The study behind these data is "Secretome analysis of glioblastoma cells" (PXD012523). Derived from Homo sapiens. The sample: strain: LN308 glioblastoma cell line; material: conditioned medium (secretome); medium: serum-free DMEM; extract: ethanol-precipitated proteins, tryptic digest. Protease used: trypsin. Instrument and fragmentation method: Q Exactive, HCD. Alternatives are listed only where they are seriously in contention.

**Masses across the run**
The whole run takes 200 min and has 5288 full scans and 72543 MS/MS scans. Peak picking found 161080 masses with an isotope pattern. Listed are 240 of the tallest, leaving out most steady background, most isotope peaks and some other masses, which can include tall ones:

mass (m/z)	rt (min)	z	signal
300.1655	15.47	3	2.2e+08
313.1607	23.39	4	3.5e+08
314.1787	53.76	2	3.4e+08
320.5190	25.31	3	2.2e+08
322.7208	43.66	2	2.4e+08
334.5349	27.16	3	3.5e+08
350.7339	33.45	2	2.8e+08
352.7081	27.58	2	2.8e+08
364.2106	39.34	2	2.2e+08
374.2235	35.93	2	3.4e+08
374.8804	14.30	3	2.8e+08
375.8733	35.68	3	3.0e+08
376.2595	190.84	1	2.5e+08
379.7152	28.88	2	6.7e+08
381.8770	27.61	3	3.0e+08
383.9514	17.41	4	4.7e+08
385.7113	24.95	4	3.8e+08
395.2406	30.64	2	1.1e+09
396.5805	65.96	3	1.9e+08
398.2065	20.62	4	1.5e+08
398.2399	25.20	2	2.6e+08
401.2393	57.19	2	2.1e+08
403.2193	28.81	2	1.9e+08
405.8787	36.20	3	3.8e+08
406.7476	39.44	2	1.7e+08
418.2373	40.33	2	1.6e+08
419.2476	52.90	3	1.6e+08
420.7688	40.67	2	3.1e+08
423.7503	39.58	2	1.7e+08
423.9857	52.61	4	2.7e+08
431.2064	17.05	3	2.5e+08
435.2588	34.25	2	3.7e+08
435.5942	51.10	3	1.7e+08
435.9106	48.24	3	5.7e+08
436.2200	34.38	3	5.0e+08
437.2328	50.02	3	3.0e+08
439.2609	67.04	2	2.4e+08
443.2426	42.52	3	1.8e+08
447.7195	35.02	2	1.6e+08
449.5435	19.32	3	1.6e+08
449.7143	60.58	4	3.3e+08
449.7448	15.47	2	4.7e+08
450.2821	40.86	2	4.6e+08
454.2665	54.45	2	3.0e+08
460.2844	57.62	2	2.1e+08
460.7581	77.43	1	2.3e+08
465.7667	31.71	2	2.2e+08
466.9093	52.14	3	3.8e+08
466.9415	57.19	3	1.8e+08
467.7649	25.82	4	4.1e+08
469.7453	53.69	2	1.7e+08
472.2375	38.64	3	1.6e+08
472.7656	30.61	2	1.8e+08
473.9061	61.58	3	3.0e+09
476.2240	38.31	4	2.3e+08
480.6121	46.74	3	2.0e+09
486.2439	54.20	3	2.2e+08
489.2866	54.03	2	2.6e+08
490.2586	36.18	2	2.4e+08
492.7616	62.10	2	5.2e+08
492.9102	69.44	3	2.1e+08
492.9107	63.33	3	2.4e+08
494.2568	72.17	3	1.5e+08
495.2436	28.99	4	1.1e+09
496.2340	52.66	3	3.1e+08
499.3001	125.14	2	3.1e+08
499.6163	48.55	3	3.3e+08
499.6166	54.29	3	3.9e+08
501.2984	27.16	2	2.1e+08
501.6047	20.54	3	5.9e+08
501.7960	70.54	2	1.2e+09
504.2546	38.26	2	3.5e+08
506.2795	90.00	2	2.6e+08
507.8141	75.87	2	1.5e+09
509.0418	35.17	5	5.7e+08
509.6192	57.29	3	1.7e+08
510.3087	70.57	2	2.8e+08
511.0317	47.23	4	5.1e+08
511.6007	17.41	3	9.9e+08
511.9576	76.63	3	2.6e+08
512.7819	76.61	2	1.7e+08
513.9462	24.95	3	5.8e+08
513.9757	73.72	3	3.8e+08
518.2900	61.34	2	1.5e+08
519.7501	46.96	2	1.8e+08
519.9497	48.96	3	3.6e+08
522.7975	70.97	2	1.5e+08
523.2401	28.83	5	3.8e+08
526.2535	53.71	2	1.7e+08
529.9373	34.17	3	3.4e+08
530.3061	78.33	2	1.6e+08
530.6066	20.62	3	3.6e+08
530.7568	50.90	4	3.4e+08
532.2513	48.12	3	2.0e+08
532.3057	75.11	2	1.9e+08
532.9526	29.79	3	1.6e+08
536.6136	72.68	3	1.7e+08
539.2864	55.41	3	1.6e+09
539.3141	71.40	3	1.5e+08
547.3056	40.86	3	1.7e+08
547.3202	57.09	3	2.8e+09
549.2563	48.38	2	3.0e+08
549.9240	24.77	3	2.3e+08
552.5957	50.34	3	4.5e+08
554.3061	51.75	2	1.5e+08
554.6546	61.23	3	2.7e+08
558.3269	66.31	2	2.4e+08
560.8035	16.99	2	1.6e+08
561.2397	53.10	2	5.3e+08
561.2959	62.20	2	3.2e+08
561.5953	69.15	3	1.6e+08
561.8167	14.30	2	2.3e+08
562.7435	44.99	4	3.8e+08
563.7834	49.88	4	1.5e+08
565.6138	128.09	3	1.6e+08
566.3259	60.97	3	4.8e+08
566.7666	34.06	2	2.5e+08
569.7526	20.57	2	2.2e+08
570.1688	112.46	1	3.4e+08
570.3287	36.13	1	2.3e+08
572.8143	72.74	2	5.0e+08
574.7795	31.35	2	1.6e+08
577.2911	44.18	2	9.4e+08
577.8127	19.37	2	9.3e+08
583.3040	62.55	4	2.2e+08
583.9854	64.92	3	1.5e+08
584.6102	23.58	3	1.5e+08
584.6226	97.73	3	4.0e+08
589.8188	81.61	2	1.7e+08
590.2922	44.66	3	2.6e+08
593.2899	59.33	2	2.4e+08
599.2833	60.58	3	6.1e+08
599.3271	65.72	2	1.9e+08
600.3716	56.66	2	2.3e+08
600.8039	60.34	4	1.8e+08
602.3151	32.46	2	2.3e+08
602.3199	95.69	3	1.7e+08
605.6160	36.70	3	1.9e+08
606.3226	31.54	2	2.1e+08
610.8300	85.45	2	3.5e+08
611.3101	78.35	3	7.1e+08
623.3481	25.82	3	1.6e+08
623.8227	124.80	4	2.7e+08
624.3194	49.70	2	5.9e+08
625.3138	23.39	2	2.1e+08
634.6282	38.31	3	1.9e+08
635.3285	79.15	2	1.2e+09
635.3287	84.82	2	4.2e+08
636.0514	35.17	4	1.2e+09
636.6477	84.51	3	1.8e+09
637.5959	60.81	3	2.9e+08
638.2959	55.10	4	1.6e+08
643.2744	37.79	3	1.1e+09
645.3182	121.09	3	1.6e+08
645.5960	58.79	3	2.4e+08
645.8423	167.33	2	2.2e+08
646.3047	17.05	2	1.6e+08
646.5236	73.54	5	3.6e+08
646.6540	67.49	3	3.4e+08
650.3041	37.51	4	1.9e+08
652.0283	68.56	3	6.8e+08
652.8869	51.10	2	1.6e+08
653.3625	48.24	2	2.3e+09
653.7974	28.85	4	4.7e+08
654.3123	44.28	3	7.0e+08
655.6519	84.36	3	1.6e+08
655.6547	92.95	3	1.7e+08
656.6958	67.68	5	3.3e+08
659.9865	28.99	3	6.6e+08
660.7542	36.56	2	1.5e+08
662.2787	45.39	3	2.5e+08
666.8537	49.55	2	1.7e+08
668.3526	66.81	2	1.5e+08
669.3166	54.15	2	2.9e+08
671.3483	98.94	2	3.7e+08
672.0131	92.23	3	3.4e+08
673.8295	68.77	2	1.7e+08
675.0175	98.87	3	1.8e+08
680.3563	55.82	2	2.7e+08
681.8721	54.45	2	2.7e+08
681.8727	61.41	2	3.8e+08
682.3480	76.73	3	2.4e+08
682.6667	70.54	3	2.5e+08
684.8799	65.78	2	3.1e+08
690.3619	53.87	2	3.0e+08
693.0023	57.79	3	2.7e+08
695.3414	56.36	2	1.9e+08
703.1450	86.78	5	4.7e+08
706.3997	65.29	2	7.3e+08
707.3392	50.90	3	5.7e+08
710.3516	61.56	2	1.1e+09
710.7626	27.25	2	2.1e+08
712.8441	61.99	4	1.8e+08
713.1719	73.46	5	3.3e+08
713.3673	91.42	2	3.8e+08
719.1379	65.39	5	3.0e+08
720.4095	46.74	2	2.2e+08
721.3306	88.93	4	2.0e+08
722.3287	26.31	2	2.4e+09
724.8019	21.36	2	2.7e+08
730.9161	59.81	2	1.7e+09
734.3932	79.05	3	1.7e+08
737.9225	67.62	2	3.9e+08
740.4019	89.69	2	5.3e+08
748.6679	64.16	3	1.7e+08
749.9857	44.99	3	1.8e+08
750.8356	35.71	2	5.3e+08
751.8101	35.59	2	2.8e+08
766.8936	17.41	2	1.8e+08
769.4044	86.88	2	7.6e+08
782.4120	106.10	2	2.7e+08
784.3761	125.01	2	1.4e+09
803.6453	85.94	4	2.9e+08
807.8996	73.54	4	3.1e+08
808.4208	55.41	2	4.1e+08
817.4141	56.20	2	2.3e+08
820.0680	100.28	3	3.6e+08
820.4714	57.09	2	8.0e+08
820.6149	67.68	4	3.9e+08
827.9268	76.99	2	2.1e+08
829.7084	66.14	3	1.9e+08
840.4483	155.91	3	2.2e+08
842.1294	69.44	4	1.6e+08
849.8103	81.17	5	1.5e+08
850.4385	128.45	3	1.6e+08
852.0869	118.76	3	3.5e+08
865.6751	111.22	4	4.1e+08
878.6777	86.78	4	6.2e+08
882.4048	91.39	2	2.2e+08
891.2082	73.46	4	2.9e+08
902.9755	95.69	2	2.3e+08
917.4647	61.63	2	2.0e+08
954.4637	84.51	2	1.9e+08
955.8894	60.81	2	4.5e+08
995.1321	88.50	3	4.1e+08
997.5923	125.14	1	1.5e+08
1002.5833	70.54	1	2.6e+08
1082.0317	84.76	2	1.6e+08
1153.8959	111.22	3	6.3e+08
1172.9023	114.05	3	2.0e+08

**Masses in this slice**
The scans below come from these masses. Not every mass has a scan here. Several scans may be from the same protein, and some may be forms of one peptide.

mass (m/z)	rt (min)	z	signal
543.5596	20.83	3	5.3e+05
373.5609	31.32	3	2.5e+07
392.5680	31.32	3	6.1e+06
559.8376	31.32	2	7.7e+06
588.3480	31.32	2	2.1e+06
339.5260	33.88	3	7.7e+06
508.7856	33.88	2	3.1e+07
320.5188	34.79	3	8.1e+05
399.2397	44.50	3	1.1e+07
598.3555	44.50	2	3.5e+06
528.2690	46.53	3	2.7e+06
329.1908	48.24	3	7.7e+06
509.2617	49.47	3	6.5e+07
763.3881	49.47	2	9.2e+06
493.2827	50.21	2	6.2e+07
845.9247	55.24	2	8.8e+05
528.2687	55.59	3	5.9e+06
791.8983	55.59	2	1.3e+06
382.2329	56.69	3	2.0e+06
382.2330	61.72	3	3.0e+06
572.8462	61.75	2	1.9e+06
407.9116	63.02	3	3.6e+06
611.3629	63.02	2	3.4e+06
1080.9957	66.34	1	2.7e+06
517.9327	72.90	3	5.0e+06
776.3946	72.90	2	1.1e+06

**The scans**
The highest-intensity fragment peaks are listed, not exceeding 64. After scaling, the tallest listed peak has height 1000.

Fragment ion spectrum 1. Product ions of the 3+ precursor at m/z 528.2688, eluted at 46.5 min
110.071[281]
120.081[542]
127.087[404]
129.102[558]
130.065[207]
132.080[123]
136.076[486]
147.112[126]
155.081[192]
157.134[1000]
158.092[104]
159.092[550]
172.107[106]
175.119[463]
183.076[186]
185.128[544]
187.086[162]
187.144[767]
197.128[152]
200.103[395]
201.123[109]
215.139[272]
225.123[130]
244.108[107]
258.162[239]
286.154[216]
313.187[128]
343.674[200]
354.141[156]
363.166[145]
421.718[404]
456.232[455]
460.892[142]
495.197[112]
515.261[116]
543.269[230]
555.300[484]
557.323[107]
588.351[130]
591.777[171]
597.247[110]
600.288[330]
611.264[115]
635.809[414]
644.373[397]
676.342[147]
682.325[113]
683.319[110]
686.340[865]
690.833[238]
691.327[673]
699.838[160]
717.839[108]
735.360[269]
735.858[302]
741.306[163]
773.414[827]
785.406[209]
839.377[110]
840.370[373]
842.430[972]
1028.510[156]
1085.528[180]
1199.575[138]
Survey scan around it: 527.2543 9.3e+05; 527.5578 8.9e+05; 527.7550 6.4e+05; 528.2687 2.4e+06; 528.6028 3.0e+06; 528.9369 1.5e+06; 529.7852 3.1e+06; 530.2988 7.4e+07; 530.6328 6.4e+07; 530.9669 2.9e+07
Fragment assignments:
| m/z | ion |
|---|---|
| 175.119 | y1 +R |
| 456.232 | y3 +SH(+57.02) |
| 555.300 | y4 +V |
| 686.340 | y5 +M |
| 343.674 | y5(2+) |
| 785.406 | y6 +V |
| 842.430 | y7 +G |
| 421.718 | y7(2+) |
| 1085.528 | y9 +GW |
| 543.269 | y9(2+) |
| 1199.575 | y10 +N |
| 600.288 | y10(2+) |
| 635.809 | y11(2+) +A |
| 699.838 | y12(2+) +Q |
| 735.360 | y13(2+) +A |
| 185.128 | b2 +LA |
| 313.187 | b3 +Q |
| 158.092 | y1-NH3 |
| 591.777 | y10-NH3(2+) |
| 690.833 | y12-H2O(2+) |
| 691.327 | y12-NH3(2+) |
| 157.134 | a2 |
| 172.107 | internal AQ-CO |
| 200.103 | internal AQ |
| 244.108 | internal GW |
| 110.071 | immonium H |
| 159.092 | immonium W |
| 735.858 | y13(2+)+i |
Best hit: LAQANGWGVMVSH(+57.02)R, 0.75; or something else, 0.25
Protein: Alpha-enolase (ENO1, P06733), if the peptide is right

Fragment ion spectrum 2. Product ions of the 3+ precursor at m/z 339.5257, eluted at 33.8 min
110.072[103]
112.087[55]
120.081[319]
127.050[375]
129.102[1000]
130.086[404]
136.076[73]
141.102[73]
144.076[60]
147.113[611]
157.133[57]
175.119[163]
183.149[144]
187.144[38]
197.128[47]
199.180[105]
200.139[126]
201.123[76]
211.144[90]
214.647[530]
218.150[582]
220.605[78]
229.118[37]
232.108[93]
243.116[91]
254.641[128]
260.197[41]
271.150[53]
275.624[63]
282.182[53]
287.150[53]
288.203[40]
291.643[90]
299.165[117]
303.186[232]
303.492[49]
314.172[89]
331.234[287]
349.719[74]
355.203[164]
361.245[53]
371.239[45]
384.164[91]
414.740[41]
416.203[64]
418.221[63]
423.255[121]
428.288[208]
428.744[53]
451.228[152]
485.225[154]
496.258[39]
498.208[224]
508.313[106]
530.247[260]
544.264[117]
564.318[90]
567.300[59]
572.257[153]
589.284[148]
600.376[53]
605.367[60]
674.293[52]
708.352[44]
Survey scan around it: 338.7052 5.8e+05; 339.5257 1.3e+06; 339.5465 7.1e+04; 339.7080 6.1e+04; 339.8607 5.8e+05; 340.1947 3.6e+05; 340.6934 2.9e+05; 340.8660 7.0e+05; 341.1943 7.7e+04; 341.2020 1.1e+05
Fragment assignments:
| m/z | ion |
|---|---|
| 147.113 | y1 +K |
| 218.150 | y2 +A |
| 331.234 | y3 +L |
| 428.288 | y4 +P |
| 214.647 | y4(2+) |
| 349.719 | y6(2+) +RN |
| 423.255 | y7(2+) +F |
| 589.284 | b4 |
| 129.102 | y1-H2O |
| 130.086 | y1-NH3 |
| 200.139 | y2-H2O |
| 201.123 | y2-NH3 |
| 414.740 | y7-NH3(2+) |
| 229.118 | b3-H2O(2+) |
| 572.257 | b4-NH3 |
| 144.076 | a1 |
| 282.182 | internal PLA |
| 418.221 | internal FRN |
| 112.087 | immonium R-NH3 |
| 120.081 | immonium F |
Best hit: (+57.02)-NFRNPLAK, 0.90
Protein: Alpha-enolase (ENO1, P06733)

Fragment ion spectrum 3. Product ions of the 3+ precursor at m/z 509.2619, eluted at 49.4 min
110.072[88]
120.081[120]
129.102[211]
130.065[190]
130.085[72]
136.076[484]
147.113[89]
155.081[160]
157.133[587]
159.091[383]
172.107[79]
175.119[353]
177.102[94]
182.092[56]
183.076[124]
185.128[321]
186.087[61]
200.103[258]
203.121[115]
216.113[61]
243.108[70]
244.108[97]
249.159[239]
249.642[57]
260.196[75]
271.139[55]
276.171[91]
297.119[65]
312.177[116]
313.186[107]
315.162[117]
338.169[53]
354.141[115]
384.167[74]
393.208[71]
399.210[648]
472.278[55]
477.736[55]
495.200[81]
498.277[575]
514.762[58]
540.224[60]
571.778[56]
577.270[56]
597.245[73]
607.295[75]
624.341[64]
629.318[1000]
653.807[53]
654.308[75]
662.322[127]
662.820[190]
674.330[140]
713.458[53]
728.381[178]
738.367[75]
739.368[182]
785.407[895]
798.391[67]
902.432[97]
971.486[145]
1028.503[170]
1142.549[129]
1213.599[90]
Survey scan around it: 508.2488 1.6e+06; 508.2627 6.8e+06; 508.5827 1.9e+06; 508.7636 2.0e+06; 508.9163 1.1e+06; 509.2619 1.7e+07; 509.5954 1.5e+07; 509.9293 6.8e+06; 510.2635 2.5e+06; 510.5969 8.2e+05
Fragment assignments:
| m/z | ion |
|---|---|
| 175.119 | y1 +R |
| 312.177 | y2 +H |
| 399.210 | y3 +S |
| 498.277 | y4 +V |
| 249.642 | y4(2+) |
| 629.318 | y5 +M |
| 315.162 | y5(2+) |
| 728.381 | y6 +V |
| 785.407 | y7 +G |
| 393.208 | y7(2+) |
| 971.486 | y8 +W |
| 514.762 | y9(2+) +G |
| 1142.549 | y10 +N |
| 571.778 | y10(2+) |
| 607.295 | y11(2+) +A |
| 185.128 | b2 +LA |
| 313.186 | b3 +Q |
| 798.391 | b8 |
| 1028.503 | b10 +VM |
| 477.736 | y8-NH3(2+) |
| 662.322 | y12-H2O(2+) |
| 157.133 | a2 |
| 172.107 | internal AQ-CO |
| 186.087 | internal AN |
| 200.103 | internal AQ |
| 216.113 | internal GW-CO |
| 243.108 | internal ANG |
| 244.108 | internal GW |
| 271.139 | internal AQA |
| 110.072 | immonium H |
| 159.091 | immonium W |
| 662.820 | y12-H2O(2+)+i |
Best hit: LAQANGWGVMVSHR, 0.99
Protein: Alpha-enolase (ENO1, P06733)

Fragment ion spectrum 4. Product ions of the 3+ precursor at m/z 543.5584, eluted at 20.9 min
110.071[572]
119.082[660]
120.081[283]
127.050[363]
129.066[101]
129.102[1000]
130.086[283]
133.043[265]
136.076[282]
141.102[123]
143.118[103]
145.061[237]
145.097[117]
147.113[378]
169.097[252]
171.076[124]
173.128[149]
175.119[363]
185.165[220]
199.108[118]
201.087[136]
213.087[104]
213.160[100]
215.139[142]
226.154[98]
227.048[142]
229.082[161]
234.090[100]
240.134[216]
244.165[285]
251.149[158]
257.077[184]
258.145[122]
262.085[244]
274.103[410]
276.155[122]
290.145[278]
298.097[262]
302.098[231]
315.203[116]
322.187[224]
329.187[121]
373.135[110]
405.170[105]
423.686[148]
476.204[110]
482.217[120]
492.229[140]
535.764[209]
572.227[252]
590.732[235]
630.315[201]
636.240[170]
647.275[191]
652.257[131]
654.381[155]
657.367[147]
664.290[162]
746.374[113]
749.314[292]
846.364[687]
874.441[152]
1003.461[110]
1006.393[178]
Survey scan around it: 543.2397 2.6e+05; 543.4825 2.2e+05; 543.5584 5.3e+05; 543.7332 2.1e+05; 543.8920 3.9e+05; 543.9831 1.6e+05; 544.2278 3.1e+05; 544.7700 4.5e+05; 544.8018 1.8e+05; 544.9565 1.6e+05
Fragment assignments:
| m/z | ion |
|---|---|
| 147.113 | y1 +K |
| 276.155 | y2 +E |
| 492.229 | y4 +SE |
| 652.257 | y5 +C(+57.02) |
| 749.314 | y6 +P |
| 846.364 | y7 +P |
| 423.686 | y7(2+) |
| 1006.393 | y8 +C(+57.02) |
| 572.227 | y9(2+) +H |
| 664.290 | y11(2+) +AI |
| 302.098 | b3 +GDE |
| 373.135 | b4 +A |
| 129.102 | y1-H2O |
| 130.086 | y1-NH3 |
| 258.145 | y2-H2O |
| 145.061 | a2 |
| 274.103 | a3 |
| 322.187 | internal AIH |
| 482.217 | internal AIHC(+57.02) |
| 110.071 | immonium H |
| 133.043 | immonium C(cam) |
Best hit: GDEAIHC(+57.02)PPC(+57.02)SEEK, 0.99
Protein: Insulin-like growth factor-binding protein 4 (IGFBP4, P22692)

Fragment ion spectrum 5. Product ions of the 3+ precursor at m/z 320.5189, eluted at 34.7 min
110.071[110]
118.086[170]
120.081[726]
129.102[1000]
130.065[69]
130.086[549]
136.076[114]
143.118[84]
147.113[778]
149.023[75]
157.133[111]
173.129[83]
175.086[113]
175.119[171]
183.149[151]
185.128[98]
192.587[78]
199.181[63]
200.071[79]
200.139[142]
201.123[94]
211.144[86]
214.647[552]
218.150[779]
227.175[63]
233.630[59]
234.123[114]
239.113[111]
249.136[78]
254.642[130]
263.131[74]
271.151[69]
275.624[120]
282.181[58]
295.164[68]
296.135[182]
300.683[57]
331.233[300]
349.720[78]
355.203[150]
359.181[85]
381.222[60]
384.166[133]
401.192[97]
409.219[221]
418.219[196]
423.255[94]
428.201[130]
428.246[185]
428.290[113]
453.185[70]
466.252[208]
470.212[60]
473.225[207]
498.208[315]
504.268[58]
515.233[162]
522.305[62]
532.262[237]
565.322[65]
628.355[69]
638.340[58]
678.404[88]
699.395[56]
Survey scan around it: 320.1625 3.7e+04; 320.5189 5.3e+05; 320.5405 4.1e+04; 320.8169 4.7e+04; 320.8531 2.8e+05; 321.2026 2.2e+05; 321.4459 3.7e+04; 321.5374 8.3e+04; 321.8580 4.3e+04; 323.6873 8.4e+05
Compared with scan 2, the neutral mass is about 57.02 Da lighter. Shared peaks include that scan's y1, y2, y3, y4, y4(2+), y6(2+) and y7(2+). Moved by the same mass: that scan's b4 to 532.262.
Fragment assignments:
| m/z | ion |
|---|---|
| 147.113 | y1 +K |
| 218.150 | y2 +A |
| 331.233 | y3 +L |
| 428.290 | y4 +P |
| 214.647 | y4(2+) |
| 349.720 | y6(2+) +RN |
| 423.255 | y7(2+) +F |
| 418.219 | b3 +NFR |
| 532.262 | b4 +N |
| 129.102 | y1-H2O |
| 130.086 | y1-NH3 |
| 200.139 | y2-H2O |
| 201.123 | y2-NH3 |
| 401.192 | b3-NH3 |
| 515.233 | b4-NH3 |
| 234.123 | a2 |
| 504.268 | a4 |
| 157.133 | internal LA-CO |
| 183.149 | internal PL-CO |
| 185.128 | internal LA |
| 211.144 | internal PL |
| 271.151 | internal RN |
| 282.181 | internal PLA |
| 120.081 | immonium F |
Best hit: NFRNPLAK, 0.99
Protein: Alpha-enolase (ENO1, P06733)

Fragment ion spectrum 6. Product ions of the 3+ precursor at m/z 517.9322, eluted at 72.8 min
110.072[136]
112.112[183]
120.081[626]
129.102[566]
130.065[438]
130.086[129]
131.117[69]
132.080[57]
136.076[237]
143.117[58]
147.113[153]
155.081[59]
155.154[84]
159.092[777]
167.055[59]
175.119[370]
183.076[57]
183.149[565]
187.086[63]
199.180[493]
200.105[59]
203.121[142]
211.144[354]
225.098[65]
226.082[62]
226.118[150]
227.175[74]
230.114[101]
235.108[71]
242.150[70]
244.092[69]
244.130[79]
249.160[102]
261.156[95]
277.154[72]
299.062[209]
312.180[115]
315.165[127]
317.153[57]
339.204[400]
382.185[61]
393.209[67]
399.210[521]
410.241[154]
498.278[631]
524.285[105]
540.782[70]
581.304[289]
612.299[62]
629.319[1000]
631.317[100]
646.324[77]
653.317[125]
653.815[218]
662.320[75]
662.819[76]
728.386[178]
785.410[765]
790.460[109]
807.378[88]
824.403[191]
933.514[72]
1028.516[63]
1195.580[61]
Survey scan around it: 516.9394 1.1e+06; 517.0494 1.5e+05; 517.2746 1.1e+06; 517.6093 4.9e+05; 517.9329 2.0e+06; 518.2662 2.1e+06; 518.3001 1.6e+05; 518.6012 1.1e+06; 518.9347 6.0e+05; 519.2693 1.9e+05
Relative to scan 3, this peptide measures about 26.01 Da heavier. Recurring here: that scan's y2, y3, y4, y5, y5(2+), y6, y7 and y7(2+). Shifted by that mass: that scan's b2 to 211.144, b3 to 339.204, b8 to 824.403.
Fragment assignments:
| m/z | ion |
|---|---|
| 175.119 | y1 +R |
| 312.180 | y2 +H |
| 399.210 | y3 +S |
| 200.105 | y3(2+) |
| 498.278 | y4 +V |
| 629.319 | y5 +M |
| 315.165 | y5(2+) |
| 728.386 | y6 +V |
| 785.410 | y7 +G |
| 393.209 | y7(2+) |
| 1028.516 | y9 +GW |
| 211.144 | b2 +(+26.02)-LA |
| 339.204 | b3 +Q |
| 410.241 | b4 +A |
| 524.285 | b5 +N |
| 581.304 | b6 +G |
| 824.403 | b8 +WG |
| 382.185 | y3-NH3 |
| 612.299 | y5-NH3 |
| 1195.580 | y11-H2O |
| 662.320 | y12-H2O(2+) |
| 662.819 | y12-NH3(2+) |
| 807.378 | b8-NH3 |
| 112.112 | a1 |
| 183.149 | a2 |
| 225.098 | internal SH |
| 110.072 | immonium H |
| 159.092 | immonium W |
Best hit: (+26.02)-LAQANGWGVMVSHR, 0.90
Protein: Alpha-enolase (ENO1, P06733)

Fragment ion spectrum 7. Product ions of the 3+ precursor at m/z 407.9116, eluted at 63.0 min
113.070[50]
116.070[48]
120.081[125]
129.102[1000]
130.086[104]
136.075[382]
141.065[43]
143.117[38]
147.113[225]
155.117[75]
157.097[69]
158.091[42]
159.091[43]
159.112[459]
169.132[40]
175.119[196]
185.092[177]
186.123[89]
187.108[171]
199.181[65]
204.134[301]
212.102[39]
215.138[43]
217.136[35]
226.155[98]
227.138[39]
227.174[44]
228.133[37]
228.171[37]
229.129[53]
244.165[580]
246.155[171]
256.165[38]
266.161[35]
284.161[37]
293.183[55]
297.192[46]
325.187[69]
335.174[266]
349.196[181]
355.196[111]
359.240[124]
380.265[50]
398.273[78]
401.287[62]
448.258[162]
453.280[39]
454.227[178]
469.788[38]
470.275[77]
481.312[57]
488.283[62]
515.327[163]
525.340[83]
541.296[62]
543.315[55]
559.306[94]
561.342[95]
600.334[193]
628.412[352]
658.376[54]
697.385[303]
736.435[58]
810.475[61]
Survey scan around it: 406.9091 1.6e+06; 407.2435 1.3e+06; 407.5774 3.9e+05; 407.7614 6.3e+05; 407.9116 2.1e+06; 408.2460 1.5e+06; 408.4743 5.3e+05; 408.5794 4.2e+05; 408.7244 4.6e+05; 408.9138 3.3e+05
Fragment assignments:
| m/z | ion |
|---|---|
| 147.113 | y1 +K |
| 244.165 | y2 +P |
| 187.108 | y3(2+) +E |
| 543.315 | y5 +GL |
| 600.334 | y6 +G |
| 697.385 | y7 +P |
| 349.196 | y7(2+) |
| 810.475 | y8 +L |
| 469.788 | y9(2+) +K |
| 185.092 | b2 +(+26.02)-TG |
| 284.161 | b3 +V |
| 525.340 | b5 +KL |
| 736.435 | b8 +PGG |
| 129.102 | y1-H2O |
| 130.086 | y1-NH3 |
| 226.155 | y2-H2O |
| 227.138 | y2-NH3 |
| 355.196 | y3-H2O |
| 157.097 | a2 |
| 256.165 | a3 |
| 212.102 | internal PGG |
| 228.133 | internal GGL |
| 325.187 | internal LPGG |
| 398.273 | internal GVKL |
| 454.227 | internal PGGLE |
Best hit: (+26.02)-TGVKLPGGLEPK, 0.85; or something else, 0.15
Protein: Insulin-like growth factor-binding protein 4 (IGFBP4, P22692)

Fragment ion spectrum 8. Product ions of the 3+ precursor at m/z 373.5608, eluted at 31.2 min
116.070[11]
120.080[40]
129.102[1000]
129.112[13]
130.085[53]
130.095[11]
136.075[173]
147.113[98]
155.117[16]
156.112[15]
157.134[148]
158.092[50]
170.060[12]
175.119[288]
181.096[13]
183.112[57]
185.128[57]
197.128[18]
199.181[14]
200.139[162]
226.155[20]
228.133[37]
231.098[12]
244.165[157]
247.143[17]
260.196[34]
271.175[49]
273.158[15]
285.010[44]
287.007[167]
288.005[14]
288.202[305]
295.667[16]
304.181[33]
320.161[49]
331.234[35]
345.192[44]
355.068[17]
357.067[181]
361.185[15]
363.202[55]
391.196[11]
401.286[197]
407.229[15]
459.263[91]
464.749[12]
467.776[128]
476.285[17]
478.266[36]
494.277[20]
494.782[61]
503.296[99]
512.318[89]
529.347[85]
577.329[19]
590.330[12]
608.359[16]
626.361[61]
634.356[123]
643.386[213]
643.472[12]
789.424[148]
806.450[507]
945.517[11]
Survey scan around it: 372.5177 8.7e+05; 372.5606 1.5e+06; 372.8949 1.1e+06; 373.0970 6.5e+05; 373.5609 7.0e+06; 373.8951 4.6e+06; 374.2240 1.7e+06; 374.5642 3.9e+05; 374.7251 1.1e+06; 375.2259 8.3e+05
Fragment assignments:
| m/z | ion |
|---|---|
| 175.119 | y1 +R |
| 288.202 | y2 +L |
| 401.286 | y3 +L |
| 529.347 | y4 +Q |
| 643.386 | y5 +N |
| 806.450 | y6 +Y |
| 467.776 | y7(2+) +K |
| 503.296 | y8(2+) +A |
| 185.128 | b2 +LA |
| 476.285 | b4 +KY |
| 590.330 | b5 +N |
| 295.667 | b5(2+) |
| 158.092 | y1-NH3 |
| 271.175 | y2-NH3 |
| 512.318 | y4-NH3 |
| 626.361 | y5-NH3 |
| 789.424 | y6-NH3 |
| 494.782 | y8-NH3(2+) |
| 459.263 | b4-NH3 |
| 407.229 | b7-H2O(2+) |
| 157.134 | a2 |
| 200.139 | internal AK |
| 363.202 | internal AKY |
| 129.112 | immonium R |
| 136.075 | immonium Y |
Best hit: LAKYNQLLR, 0.99
Protein: Alpha-enolase (ENO1, P06733)

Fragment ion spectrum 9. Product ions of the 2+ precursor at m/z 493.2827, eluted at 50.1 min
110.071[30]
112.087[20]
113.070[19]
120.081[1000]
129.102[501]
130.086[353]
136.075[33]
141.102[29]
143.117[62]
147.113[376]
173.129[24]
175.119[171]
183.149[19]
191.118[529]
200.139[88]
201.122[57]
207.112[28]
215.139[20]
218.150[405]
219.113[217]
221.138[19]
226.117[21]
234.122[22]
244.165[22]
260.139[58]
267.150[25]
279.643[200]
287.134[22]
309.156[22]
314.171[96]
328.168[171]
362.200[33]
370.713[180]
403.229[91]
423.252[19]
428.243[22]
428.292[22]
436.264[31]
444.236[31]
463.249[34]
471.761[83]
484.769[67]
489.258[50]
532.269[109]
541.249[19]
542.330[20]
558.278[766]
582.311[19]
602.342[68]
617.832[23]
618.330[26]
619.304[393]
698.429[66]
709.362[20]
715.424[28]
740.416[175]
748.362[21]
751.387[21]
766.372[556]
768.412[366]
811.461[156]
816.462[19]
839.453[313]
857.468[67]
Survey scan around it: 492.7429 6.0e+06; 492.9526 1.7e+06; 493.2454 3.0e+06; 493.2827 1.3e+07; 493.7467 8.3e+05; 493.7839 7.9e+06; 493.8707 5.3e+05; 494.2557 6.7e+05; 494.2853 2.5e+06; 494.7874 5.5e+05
Against scan 5, the neutral mass is about 26.02 Da heavier. The peaks in common include scan 5's y1, y2 and y7(2+). Shifted by that mass: that scan's b3 to 444.236, b4 to 558.278.
Fragment assignments:
| m/z | ion |
|---|---|
| 147.113 | y1 +K |
| 218.150 | y2 +A |
| 542.330 | y5 +NPL |
| 698.429 | y6 +R |
| 423.252 | y7(2+) +F |
| 444.236 | b3 +(+26.02)-NFR |
| 558.278 | b4 +N |
| 279.643 | b4(2+) |
| 328.168 | b5(2+) +P |
| 768.412 | b6 +L |
| 839.453 | b7 +A |
| 129.102 | y1-H2O |
| 130.086 | y1-NH3 |
| 200.139 | y2-H2O |
| 201.122 | y2-NH3 |
| 541.249 | b4-NH3 |
| 751.387 | b6-NH3 |
| 113.070 | a1 |
| 260.139 | a2 |
| 740.416 | a6 |
| 811.461 | a7 |
| 484.769 | p-NH3(2+) |
| 112.087 | immonium R-NH3 |
| 120.081 | immonium F |
Best hit: (+26.02)-NFRNPLAK, 0.90
Protein: Alpha-enolase (ENO1, P06733)

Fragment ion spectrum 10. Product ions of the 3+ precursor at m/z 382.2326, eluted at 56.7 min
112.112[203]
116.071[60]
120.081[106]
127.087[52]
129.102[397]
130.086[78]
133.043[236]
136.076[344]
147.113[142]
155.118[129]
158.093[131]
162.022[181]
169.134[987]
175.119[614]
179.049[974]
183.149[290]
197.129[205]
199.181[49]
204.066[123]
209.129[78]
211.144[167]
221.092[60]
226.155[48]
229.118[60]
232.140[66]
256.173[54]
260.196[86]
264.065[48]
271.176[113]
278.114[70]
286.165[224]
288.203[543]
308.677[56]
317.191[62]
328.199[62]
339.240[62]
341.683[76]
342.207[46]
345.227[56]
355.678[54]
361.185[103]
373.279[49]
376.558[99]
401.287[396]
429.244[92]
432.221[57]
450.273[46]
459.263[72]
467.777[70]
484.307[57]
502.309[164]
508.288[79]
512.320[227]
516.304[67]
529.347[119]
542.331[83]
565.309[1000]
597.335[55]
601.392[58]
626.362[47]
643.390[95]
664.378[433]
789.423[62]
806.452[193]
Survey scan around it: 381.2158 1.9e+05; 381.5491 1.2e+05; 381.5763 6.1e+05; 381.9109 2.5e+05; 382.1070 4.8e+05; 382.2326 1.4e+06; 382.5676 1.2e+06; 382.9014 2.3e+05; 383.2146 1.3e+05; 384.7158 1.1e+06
Relative to scan 8, this peptide measures about 26.02 Da heavier. Recurring here: that scan's y1, y2, y3, y4, y5, y6 and y7(2+). Shifted by that mass, divided by the ion's charge: that scan's b2 to 211.144, b5(2+) to 308.677.
Fragment assignments:
| m/z | ion |
|---|---|
| 175.119 | y1 +R |
| 288.203 | y2 +L |
| 401.287 | y3 +L |
| 529.347 | y4 +Q |
| 643.390 | y5 +N |
| 806.452 | y6 +Y |
| 467.777 | y7(2+) +K |
| 211.144 | b2 +(+26.02)-LA |
| 339.240 | b3 +K |
| 308.677 | b5(2+) +YN |
| 429.244 | b7(2+) +QL |
| 158.093 | y1-NH3 |
| 271.176 | y2-NH3 |
| 512.320 | y4-NH3 |
| 626.362 | y5-NH3 |
| 789.423 | y6-NH3 |
| 459.263 | y7-NH3(2+) |
| 112.112 | a1 |
| 183.149 | a2 |
| 376.558 | p-NH3(3+) |
| 136.076 | immonium Y |
Best hit: (+26.02)-LAKYNQLLR, 0.80; or something else, 0.20
Protein: Alpha-enolase (ENO1, P06733), if the peptide is right

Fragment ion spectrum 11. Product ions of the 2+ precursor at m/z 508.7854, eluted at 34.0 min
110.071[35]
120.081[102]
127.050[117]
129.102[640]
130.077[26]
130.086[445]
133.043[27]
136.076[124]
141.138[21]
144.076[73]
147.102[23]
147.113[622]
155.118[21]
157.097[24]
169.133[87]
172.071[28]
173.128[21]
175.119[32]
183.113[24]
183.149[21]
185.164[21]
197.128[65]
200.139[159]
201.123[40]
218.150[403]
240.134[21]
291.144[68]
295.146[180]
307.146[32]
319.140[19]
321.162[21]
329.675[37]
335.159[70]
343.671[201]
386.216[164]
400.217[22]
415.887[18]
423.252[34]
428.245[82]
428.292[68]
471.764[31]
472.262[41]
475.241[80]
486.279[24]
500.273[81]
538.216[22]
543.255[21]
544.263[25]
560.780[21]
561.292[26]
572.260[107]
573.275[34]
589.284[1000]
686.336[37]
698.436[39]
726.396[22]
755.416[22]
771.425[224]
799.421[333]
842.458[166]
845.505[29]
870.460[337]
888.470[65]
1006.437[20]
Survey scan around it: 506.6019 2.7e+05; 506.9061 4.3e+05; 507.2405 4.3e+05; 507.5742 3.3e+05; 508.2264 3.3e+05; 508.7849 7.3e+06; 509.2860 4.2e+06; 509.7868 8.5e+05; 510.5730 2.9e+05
Same neutral mass as scan 2, at another charge and at about the same time. The peaks in common include that scan's b4, y1, y2, y4 and y7(2+).
Fragment assignments:
| m/z | ion |
|---|---|
| 147.113 | y1 +K |
| 218.150 | y2 +A |
| 428.292 | y4 +PL |
| 698.436 | y6 +RN |
| 845.505 | y7 +F |
| 423.252 | y7(2+) |
| 172.071 | b1 +(+57.02)-N |
| 319.140 | b2 +F |
| 475.241 | b3 +R |
| 589.284 | b4 +N |
| 295.146 | b4(2+) |
| 686.336 | b5 +P |
| 343.671 | b5(2+) |
| 799.421 | b6 +L |
| 400.217 | b6(2+) |
| 870.460 | b7 +A |
| 129.102 | y1-H2O |
| 130.086 | y1-NH3 |
| 200.139 | y2-H2O |
| 201.123 | y2-NH3 |
| 572.260 | b4-NH3 |
| 335.159 | b5-NH3(2+) |
| 144.076 | a1 |
| 291.144 | a2 |
| 561.292 | a4 |
| 771.425 | a6 |
| 842.458 | a7 |
| 500.273 | p-NH3(2+) |
| 120.081 | immonium F |
Best hit: (+57.02)-NFRNPLAK, 0.90
Protein: Alpha-enolase (ENO1, P06733)

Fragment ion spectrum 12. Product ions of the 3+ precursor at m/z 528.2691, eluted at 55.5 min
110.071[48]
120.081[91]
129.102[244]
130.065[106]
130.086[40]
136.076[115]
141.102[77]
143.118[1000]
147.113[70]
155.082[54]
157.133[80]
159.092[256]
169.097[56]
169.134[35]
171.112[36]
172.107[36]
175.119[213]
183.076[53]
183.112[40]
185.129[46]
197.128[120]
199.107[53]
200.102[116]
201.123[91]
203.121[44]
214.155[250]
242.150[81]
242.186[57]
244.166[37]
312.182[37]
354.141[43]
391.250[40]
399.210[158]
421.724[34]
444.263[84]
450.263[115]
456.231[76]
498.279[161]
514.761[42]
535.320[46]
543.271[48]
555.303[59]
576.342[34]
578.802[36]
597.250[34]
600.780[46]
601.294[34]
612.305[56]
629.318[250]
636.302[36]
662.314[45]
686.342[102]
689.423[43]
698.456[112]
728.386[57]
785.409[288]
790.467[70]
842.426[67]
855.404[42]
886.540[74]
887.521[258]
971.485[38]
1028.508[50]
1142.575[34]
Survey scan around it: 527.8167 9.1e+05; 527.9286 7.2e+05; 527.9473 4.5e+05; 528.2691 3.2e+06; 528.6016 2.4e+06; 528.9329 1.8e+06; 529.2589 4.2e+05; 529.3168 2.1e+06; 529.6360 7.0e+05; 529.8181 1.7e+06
Compared with scan 3, this peptide measures about 57.02 Da heavier. Shared peaks include scan 3's y1, y3, y4, y5, y6, y7, y8 and y9(2+). Moved by the same mass: scan 3's b2 to 242.150, b8 to 855.404.
Fragment assignments:
| m/z | ion |
|---|---|
| 175.119 | y1 +R |
| 399.210 | y3 +SH |
| 498.279 | y4 +V |
| 629.318 | y5 +M |
| 728.386 | y6 +V |
| 785.409 | y7 +G |
| 971.485 | y8 +W |
| 1028.508 | y9 +G |
| 514.761 | y9(2+) |
| 171.112 | b1 +(+57.02)-L |
| 242.150 | b2 +A |
| 612.305 | b6 |
| 855.404 | b8 +WG |
| 143.118 | a1 |
| 214.155 | a2 |
| 172.107 | internal AQ-CO |
| 200.102 | internal AQ |
| 110.071 | immonium H |
| 159.092 | immonium W |
Best hit: (+57.02)-LAQANGWGVMVSHR, 0.85; or something else, 0.15
Protein: Alpha-enolase (ENO1, P06733)

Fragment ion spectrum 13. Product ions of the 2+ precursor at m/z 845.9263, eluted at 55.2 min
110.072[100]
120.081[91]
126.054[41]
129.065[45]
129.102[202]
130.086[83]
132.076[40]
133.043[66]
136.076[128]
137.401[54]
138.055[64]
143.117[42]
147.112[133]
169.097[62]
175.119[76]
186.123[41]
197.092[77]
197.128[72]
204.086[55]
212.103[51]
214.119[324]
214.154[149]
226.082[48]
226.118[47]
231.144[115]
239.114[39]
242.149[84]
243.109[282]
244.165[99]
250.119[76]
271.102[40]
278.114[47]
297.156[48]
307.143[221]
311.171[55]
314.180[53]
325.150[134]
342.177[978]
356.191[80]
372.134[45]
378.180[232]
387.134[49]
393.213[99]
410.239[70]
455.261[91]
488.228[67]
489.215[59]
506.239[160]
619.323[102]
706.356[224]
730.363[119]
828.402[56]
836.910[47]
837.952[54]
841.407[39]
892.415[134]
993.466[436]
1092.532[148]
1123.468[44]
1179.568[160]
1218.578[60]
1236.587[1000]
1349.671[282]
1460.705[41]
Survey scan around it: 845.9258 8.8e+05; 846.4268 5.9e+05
Fragment assignments:
| m/z | ion |
|---|---|
| 147.112 | y1 +K |
| 307.143 | y2 +C(+57.02) |
| 378.180 | y3 +A |
| 506.239 | y4 +Q |
| 619.323 | y5 +L |
| 706.356 | y6 +S |
| 892.415 | y7 +E(+57.02) |
| 993.466 | y8 +T |
| 1092.532 | y9 +V |
| 1179.568 | y10 +S |
| 1236.587 | y11 +G |
| 1349.671 | y12 +I |
| 214.119 | b2 +VN |
| 342.177 | b3 +Q |
| 455.261 | b4 +I |
| 129.102 | y1-H2O |
| 130.086 | y1-NH3 |
| 489.215 | y4-NH3 |
| 488.228 | y8-H2O(2+) |
| 1218.578 | y11-H2O |
| 1460.705 | y13-NH3 |
| 730.363 | y13-H2O(2+) |
| 197.092 | b2-NH3 |
| 325.150 | b3-NH3 |
| 186.123 | a2 |
| 314.180 | a3 |
| 214.154 | internal QI-CO |
| 242.149 | internal QI |
| 243.109 | internal NQ |
| 356.191 | internal NQI |
| 133.043 | immonium C(cam) |
Best hit: VNQIGSVTE(+57.02)SLQAC(+57.02)K, 0.75; or VNQIGSVTE(+57.02)SIQAC(+57.02)K, 0.15
Protein: Alpha-enolase (ENO1, P06733) (or a close relative)

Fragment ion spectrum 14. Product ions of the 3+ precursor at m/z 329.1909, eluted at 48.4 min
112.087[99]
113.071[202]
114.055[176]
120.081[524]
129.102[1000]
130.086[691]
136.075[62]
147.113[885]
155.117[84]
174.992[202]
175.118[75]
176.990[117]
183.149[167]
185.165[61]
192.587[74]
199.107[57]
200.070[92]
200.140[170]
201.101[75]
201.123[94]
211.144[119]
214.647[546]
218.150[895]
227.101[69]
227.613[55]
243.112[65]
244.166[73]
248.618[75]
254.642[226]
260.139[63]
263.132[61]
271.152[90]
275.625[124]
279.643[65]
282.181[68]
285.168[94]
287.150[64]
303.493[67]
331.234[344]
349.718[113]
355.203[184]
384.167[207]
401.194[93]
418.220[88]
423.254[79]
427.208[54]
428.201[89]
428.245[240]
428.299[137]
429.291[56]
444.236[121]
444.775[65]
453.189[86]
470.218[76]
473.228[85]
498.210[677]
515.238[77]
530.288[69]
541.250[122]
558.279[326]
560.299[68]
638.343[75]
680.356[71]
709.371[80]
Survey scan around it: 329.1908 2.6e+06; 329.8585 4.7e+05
The same neutral mass as scan 9, in a different charge state, but 2 min earlier. Recurring here: that scan's b3, b4, b4(2+), y1, y2 and y7(2+).
Fragment assignments:
| m/z | ion |
|---|---|
| 147.113 | y1 +K |
| 218.150 | y2 +A |
| 331.234 | y3 +L |
| 214.647 | y4(2+) +P |
| 349.718 | y6(2+) +RN |
| 423.254 | y7(2+) +F |
| 444.236 | b3 +(+26.02)-NFR |
| 558.279 | b4 +N |
| 279.643 | b4(2+) |
| 129.102 | y1-H2O |
| 130.086 | y1-NH3 |
| 200.140 | y2-H2O |
| 201.123 | y2-NH3 |
| 427.208 | b3-NH3 |
| 541.250 | b4-NH3 |
| 113.071 | a1 |
| 260.139 | a2 |
| 530.288 | a4 |
| 183.149 | internal PL-CO |
| 211.144 | internal PL |
| 271.152 | internal RN |
| 282.181 | internal PLA |
| 418.220 | internal FRN |
| 112.087 | immonium R-NH3 |
| 120.081 | immonium F |
Best hit: (+26.02)-NFRNPLAK, 0.90
Protein: Alpha-enolase (ENO1, P06733)

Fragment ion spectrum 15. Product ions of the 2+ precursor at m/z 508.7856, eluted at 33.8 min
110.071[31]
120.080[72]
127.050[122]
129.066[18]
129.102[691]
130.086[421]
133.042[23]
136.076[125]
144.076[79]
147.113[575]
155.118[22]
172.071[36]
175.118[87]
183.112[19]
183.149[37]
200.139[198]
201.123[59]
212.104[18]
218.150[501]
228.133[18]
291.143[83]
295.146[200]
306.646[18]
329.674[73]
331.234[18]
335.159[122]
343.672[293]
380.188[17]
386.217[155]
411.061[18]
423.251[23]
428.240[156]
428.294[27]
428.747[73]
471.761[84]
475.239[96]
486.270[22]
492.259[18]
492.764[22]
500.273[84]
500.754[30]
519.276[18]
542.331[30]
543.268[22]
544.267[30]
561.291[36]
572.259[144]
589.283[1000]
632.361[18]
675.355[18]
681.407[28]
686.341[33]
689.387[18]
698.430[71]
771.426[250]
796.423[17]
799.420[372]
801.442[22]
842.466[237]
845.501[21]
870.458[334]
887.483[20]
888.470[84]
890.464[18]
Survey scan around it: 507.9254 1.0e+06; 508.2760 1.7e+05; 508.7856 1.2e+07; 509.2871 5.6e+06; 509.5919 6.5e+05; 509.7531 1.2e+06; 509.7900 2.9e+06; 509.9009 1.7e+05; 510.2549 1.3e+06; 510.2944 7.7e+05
The same precursor as scan 11 and at about the same time. Shared peaks include that scan's b5(2+), b6, b7, y1, y2, y6, y7 and y7(2+).
Fragment assignments:
| m/z | ion |
|---|---|
| 147.113 | y1 +K |
| 218.150 | y2 +A |
| 331.234 | y3 +L |
| 542.331 | y5 +NP |
| 698.430 | y6 +R |
| 845.501 | y7 +F |
| 423.251 | y7(2+) |
| 172.071 | b1 +(+57.02)-N |
| 475.239 | b3 +FR |
| 589.283 | b4 +N |
| 295.146 | b4(2+) |
| 686.341 | b5 +P |
| 343.672 | b5(2+) |
| 799.420 | b6 +L |
| 870.458 | b7 +A |
| 129.102 | y1-H2O |
| 130.086 | y1-NH3 |
| 200.139 | y2-H2O |
| 201.123 | y2-NH3 |
| 681.407 | y6-NH3 |
| 572.259 | b4-NH3 |
| 335.159 | b5-NH3(2+) |
| 144.076 | a1 |
| 291.143 | a2 |
| 561.291 | a4 |
| 771.426 | a6 |
| 842.466 | a7 |
| 500.273 | p-NH3(2+) |
| 212.104 | internal NP |
| 120.080 | immonium F |
Best hit: (+57.02)-NFRNPLAK, 0.90
Protein: Alpha-enolase (ENO1, P06733)

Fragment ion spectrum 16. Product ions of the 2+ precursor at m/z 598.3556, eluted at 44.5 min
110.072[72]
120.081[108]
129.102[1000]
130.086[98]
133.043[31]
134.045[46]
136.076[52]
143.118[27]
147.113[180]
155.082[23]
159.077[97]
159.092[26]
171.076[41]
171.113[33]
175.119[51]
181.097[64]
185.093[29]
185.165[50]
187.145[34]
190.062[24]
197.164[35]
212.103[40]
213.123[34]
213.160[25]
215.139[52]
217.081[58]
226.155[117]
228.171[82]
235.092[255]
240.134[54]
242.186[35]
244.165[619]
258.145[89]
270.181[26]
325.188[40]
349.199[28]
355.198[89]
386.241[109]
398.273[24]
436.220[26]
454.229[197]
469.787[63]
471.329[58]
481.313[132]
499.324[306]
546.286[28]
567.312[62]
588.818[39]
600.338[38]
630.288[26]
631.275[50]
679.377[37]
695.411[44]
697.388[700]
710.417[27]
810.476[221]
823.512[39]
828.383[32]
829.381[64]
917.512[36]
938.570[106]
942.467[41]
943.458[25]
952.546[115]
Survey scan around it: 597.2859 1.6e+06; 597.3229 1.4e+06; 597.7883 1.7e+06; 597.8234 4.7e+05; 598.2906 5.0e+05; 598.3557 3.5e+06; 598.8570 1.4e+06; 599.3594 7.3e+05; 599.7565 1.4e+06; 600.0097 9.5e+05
Relative to scan 7, the neutral mass is about 26.02 Da lighter. The peaks in common include scan 7's y1, y2, y6, y7, y7(2+), y8 and y9(2+). Shifted by that mass: scan 7's b2 to 159.077, b3 to 258.145, b5 to 499.324, b8 to 710.417.
Fragment assignments:
| m/z | ion |
|---|---|
| 147.113 | y1 +K |
| 244.165 | y2 +P |
| 600.338 | y6 |
| 697.388 | y7 +P |
| 349.199 | y7(2+) |
| 810.476 | y8 +L |
| 938.570 | y9 +K |
| 469.787 | y9(2+) |
| 159.077 | b2 +TG |
| 258.145 | b3 +V |
| 386.241 | b4 +K |
| 499.324 | b5 +L |
| 710.417 | b8 +PGG |
| 952.546 | b10 +LE |
| 129.102 | y1-H2O |
| 130.086 | y1-NH3 |
| 226.155 | y2-H2O |
| 355.198 | y3-H2O |
| 679.377 | y7-H2O |
| 240.134 | b3-H2O |
| 481.313 | b5-H2O |
| 471.329 | a5 |
| 143.118 | internal GL-CO |
| 155.082 | internal PG |
| 171.113 | internal GL |
| 212.103 | internal PGG |
| 228.171 | internal VK |
| 242.186 | internal KL |
| 325.188 | internal LPGG |
| 398.273 | internal GVKL |
| 454.229 | internal PGGLE |
Best hit: TGVKLPGGLEPK, 0.99
Protein: Insulin-like growth factor-binding protein 4 (IGFBP4, P22692)

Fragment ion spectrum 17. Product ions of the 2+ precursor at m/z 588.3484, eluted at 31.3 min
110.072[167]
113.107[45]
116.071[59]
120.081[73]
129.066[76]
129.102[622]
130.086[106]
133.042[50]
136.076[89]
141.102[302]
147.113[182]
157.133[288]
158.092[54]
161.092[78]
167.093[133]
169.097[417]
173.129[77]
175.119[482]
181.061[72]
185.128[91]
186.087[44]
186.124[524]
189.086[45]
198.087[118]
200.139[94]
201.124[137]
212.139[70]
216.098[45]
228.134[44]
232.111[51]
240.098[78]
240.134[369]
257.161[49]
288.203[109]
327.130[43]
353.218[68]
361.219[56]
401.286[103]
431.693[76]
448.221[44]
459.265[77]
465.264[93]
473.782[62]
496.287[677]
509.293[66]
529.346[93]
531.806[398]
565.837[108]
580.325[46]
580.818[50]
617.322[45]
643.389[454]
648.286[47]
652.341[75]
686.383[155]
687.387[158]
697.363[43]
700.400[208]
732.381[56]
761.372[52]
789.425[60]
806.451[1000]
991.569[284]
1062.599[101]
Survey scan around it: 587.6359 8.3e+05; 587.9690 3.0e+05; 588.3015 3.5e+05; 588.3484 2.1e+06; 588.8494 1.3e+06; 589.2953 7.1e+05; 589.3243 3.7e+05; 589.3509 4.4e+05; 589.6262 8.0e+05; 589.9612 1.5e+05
Against scan 8, this peptide measures about 57.02 Da heavier. Shared peaks include that scan's b2, y1, y2, y3, y4, y5 and y6. Moved by the same mass, divided by the ion's charge: that scan's y7(2+) to 496.287, y8(2+) to 531.806.
Fragment assignments:
| m/z | ion |
|---|---|
| 175.119 | y1 +R |
| 288.203 | y2 +L |
| 401.286 | y3 +L |
| 529.346 | y4 +Q |
| 643.389 | y5 +N |
| 806.451 | y6 +Y |
| 991.569 | y7 +K(+57.02) |
| 496.287 | y7(2+) |
| 1062.599 | y8 +A |
| 531.806 | y8(2+) |
| 185.128 | b2 +LA |
| 158.092 | y1-NH3 |
| 789.425 | y6-NH3 |
| 353.218 | b3-NH3 |
| 157.133 | a2 |
| 257.161 | internal AK(+57.02) |
| 136.076 | immonium Y |
Best hit: LAK(+57.02)YNQLLR, 0.90
Protein: Alpha-enolase (ENO1, P06733)

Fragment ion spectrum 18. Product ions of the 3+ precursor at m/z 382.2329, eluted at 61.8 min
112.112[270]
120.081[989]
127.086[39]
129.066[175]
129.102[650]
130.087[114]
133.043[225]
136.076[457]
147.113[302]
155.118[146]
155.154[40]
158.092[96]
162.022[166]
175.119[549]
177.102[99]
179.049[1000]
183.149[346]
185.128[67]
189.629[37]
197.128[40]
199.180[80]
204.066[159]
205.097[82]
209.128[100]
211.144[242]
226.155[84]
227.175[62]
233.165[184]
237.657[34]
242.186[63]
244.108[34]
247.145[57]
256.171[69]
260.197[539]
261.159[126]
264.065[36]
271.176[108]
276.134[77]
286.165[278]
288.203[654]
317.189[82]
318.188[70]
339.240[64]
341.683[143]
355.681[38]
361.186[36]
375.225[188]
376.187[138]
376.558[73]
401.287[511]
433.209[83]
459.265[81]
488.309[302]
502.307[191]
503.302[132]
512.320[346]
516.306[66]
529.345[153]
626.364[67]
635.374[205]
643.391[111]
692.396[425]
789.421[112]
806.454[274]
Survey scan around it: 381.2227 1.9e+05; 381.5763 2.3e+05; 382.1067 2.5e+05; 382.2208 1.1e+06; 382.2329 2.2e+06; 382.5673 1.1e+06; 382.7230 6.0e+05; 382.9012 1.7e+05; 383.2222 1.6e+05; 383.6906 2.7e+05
Compared with scan 8, this peptide measures about 26.02 Da heavier. Shared peaks include scan 8's y1, y2, y3, y4, y5, y6 and y8(2+). Shifted by that mass: that scan's b2 to 211.144, b4 to 502.307.
Fragment assignments:
| m/z | ion |
|---|---|
| 175.119 | y1 +R |
| 288.203 | y2 +L |
| 401.287 | y3 +L |
| 529.345 | y4 +Q |
| 643.391 | y5 +N |
| 806.454 | y6 +Y |
| 503.302 | y8(2+) +AK |
| 211.144 | b2 +(+26.02)-LA |
| 339.240 | b3 +K |
| 502.307 | b4 +Y |
| 158.092 | y1-NH3 |
| 271.176 | y2-NH3 |
| 512.320 | y4-NH3 |
| 626.364 | y5-NH3 |
| 789.421 | y6-NH3 |
| 459.265 | y7-NH3(2+) |
| 112.112 | a1 |
| 183.149 | a2 |
| 376.558 | p-NH3(3+) |
| 136.076 | immonium Y |
Best hit: (+26.02)-LAKYNQLLR, 0.85; or something else, 0.15
Protein: Alpha-enolase (ENO1, P06733)

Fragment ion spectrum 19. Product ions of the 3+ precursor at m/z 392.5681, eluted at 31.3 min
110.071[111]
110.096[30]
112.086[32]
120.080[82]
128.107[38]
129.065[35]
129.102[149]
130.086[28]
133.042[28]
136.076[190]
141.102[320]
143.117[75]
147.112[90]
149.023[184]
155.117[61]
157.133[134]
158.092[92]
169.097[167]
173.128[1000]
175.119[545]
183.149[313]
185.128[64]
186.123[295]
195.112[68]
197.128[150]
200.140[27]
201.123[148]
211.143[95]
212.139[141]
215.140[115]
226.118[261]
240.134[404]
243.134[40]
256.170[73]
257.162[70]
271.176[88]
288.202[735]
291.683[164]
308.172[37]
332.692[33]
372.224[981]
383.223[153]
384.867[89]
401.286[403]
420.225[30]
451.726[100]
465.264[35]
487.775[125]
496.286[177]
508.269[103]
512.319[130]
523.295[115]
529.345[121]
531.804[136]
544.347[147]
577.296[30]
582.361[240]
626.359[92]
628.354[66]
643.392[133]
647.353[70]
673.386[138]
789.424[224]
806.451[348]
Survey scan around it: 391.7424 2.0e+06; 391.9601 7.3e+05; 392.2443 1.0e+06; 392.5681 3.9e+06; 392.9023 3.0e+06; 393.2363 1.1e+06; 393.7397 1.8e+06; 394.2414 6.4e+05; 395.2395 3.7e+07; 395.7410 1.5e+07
Same neutral mass as scan 17, at another charge and at about the same time. Shared peaks include scan 17's y1, y2, y3, y4, y5, y6, y7(2+) and y8(2+).
Fragment assignments:
| m/z | ion |
|---|---|
| 175.119 | y1 +R |
| 288.202 | y2 +L |
| 401.286 | y3 +L |
| 529.345 | y4 +Q |
| 643.392 | y5 +N |
| 806.451 | y6 +Y |
| 496.286 | y7(2+) +K(+57.02) |
| 531.804 | y8(2+) +A |
| 185.128 | b2 +LA |
| 647.353 | b5 +K(+57.02)YN |
| 158.092 | y1-NH3 |
| 271.176 | y2-NH3 |
| 512.319 | y4-NH3 |
| 626.359 | y5-NH3 |
| 789.424 | y6-NH3 |
| 487.775 | y7-NH3(2+) |
| 523.295 | y8-NH3(2+) |
| 157.133 | a2 |
| 420.225 | internal AK(+57.02)Y |
| 112.086 | immonium R-NH3 |
| 136.076 | immonium Y |
Best hit: LAK(+57.02)YNQLLR, 0.90
Protein: Alpha-enolase (ENO1, P06733)

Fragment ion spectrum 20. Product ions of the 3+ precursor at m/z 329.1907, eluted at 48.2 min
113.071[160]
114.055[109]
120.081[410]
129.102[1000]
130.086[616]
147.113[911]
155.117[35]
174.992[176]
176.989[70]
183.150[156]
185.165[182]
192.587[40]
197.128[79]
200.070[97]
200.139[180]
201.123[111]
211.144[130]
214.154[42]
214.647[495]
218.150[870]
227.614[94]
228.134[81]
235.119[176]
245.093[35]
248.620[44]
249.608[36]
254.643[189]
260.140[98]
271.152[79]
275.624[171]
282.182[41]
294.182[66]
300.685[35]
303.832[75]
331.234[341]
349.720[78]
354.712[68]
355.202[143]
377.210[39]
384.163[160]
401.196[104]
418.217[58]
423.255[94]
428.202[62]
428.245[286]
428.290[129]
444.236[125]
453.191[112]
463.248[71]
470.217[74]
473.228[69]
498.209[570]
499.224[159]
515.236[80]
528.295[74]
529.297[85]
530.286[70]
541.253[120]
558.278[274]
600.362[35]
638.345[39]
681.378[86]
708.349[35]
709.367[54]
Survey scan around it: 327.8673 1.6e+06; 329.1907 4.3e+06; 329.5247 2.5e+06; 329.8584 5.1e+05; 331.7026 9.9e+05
Same neutral mass as scan 9, in a different charge state, but 2 min earlier. The peaks in common include that scan's b3, b4, y1, y2 and y7(2+).
Fragment assignments:
| m/z | ion |
|---|---|
| 147.113 | y1 +K |
| 218.150 | y2 +A |
| 331.234 | y3 +L |
| 428.290 | y4 +P |
| 214.647 | y4(2+) |
| 349.720 | y6(2+) +RN |
| 423.255 | y7(2+) +F |
| 444.236 | b3 +(+26.02)-NFR |
| 558.278 | b4 +N |
| 129.102 | y1-H2O |
| 130.086 | y1-NH3 |
| 200.139 | y2-H2O |
| 201.123 | y2-NH3 |
| 541.253 | b4-NH3 |
| 113.071 | a1 |
| 260.140 | a2 |
| 530.286 | a4 |
| 183.150 | internal PL-CO |
| 211.144 | internal PL |
| 271.152 | internal RN |
| 282.182 | internal PLA |
| 418.217 | internal FRN |
| 120.081 | immonium F |
Best hit: (+26.02)-NFRNPLAK, 0.90
Protein: Alpha-enolase (ENO1, P06733)

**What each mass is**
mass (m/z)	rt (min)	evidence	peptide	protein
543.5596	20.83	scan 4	GDEAIHC(+57.02)PPC(+57.02)SEEK	IGFBP4
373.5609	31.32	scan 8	LAKYNQLLR	ENO1
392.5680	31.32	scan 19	LAK(+57.02)YNQLLR	ENO1
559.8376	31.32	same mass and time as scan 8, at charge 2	LAKYNQLLR	ENO1
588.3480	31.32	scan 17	LAK(+57.02)YNQLLR	ENO1
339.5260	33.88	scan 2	(+57.02)-NFRNPLAK	ENO1
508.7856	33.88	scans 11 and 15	(+57.02)-NFRNPLAK	ENO1
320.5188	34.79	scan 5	NFRNPLAK	ENO1
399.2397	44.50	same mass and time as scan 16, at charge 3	TGVKLPGGLEPK	IGFBP4
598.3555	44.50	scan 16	TGVKLPGGLEPK	IGFBP4
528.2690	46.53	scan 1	LAQANGWGVMVSH(+57.02)R (uncertain)	ENO1, if the peptide is right
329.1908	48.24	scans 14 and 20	(+26.02)-NFRNPLAK	ENO1
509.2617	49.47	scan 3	LAQANGWGVMVSHR	ENO1
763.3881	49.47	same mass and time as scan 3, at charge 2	LAQANGWGVMVSHR	ENO1
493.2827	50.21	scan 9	(+26.02)-NFRNPLAK	ENO1
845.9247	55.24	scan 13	VNQIGSVTE(+57.02)SLQAC(+57.02)K (I or L uncertain)	ENO1 (or a close relative)
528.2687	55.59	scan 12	(+57.02)-LAQANGWGVMVSHR	ENO1
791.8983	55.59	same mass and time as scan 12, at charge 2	(+57.02)-LAQANGWGVMVSHR	ENO1
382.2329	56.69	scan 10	(+26.02)-LAKYNQLLR (uncertain)	ENO1, if the peptide is right
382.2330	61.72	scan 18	(+26.02)-LAKYNQLLR	ENO1
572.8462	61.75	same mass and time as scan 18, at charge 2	(+26.02)-LAKYNQLLR	ENO1
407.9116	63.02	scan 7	(+26.02)-TGVKLPGGLEPK	IGFBP4
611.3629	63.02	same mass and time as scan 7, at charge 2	(+26.02)-TGVKLPGGLEPK	IGFBP4
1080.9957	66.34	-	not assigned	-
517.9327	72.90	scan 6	(+26.02)-LAQANGWGVMVSHR	ENO1
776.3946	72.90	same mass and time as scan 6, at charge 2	(+26.02)-LAQANGWGVMVSHR	ENO1

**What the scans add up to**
- Scans 2, 3, 5, 6, 8, 9, 11, 12, 13, 14, 15, 17, 18, 19 and 20: 4 peptides of Alpha-enolase (ENO1, P06733). These scans cover residues 344-372, 404-412 and 427-434 of its 434 residues. 1 of the peptides could also come from a close relative. Scans 1 and 10 may belong here too.
- Scans 4, 7 and 16: 2 peptides of Insulin-like growth factor-binding protein 4 (IGFBP4, P22692). These scans cover residues 21-34 and 233-244 of its 258 residues.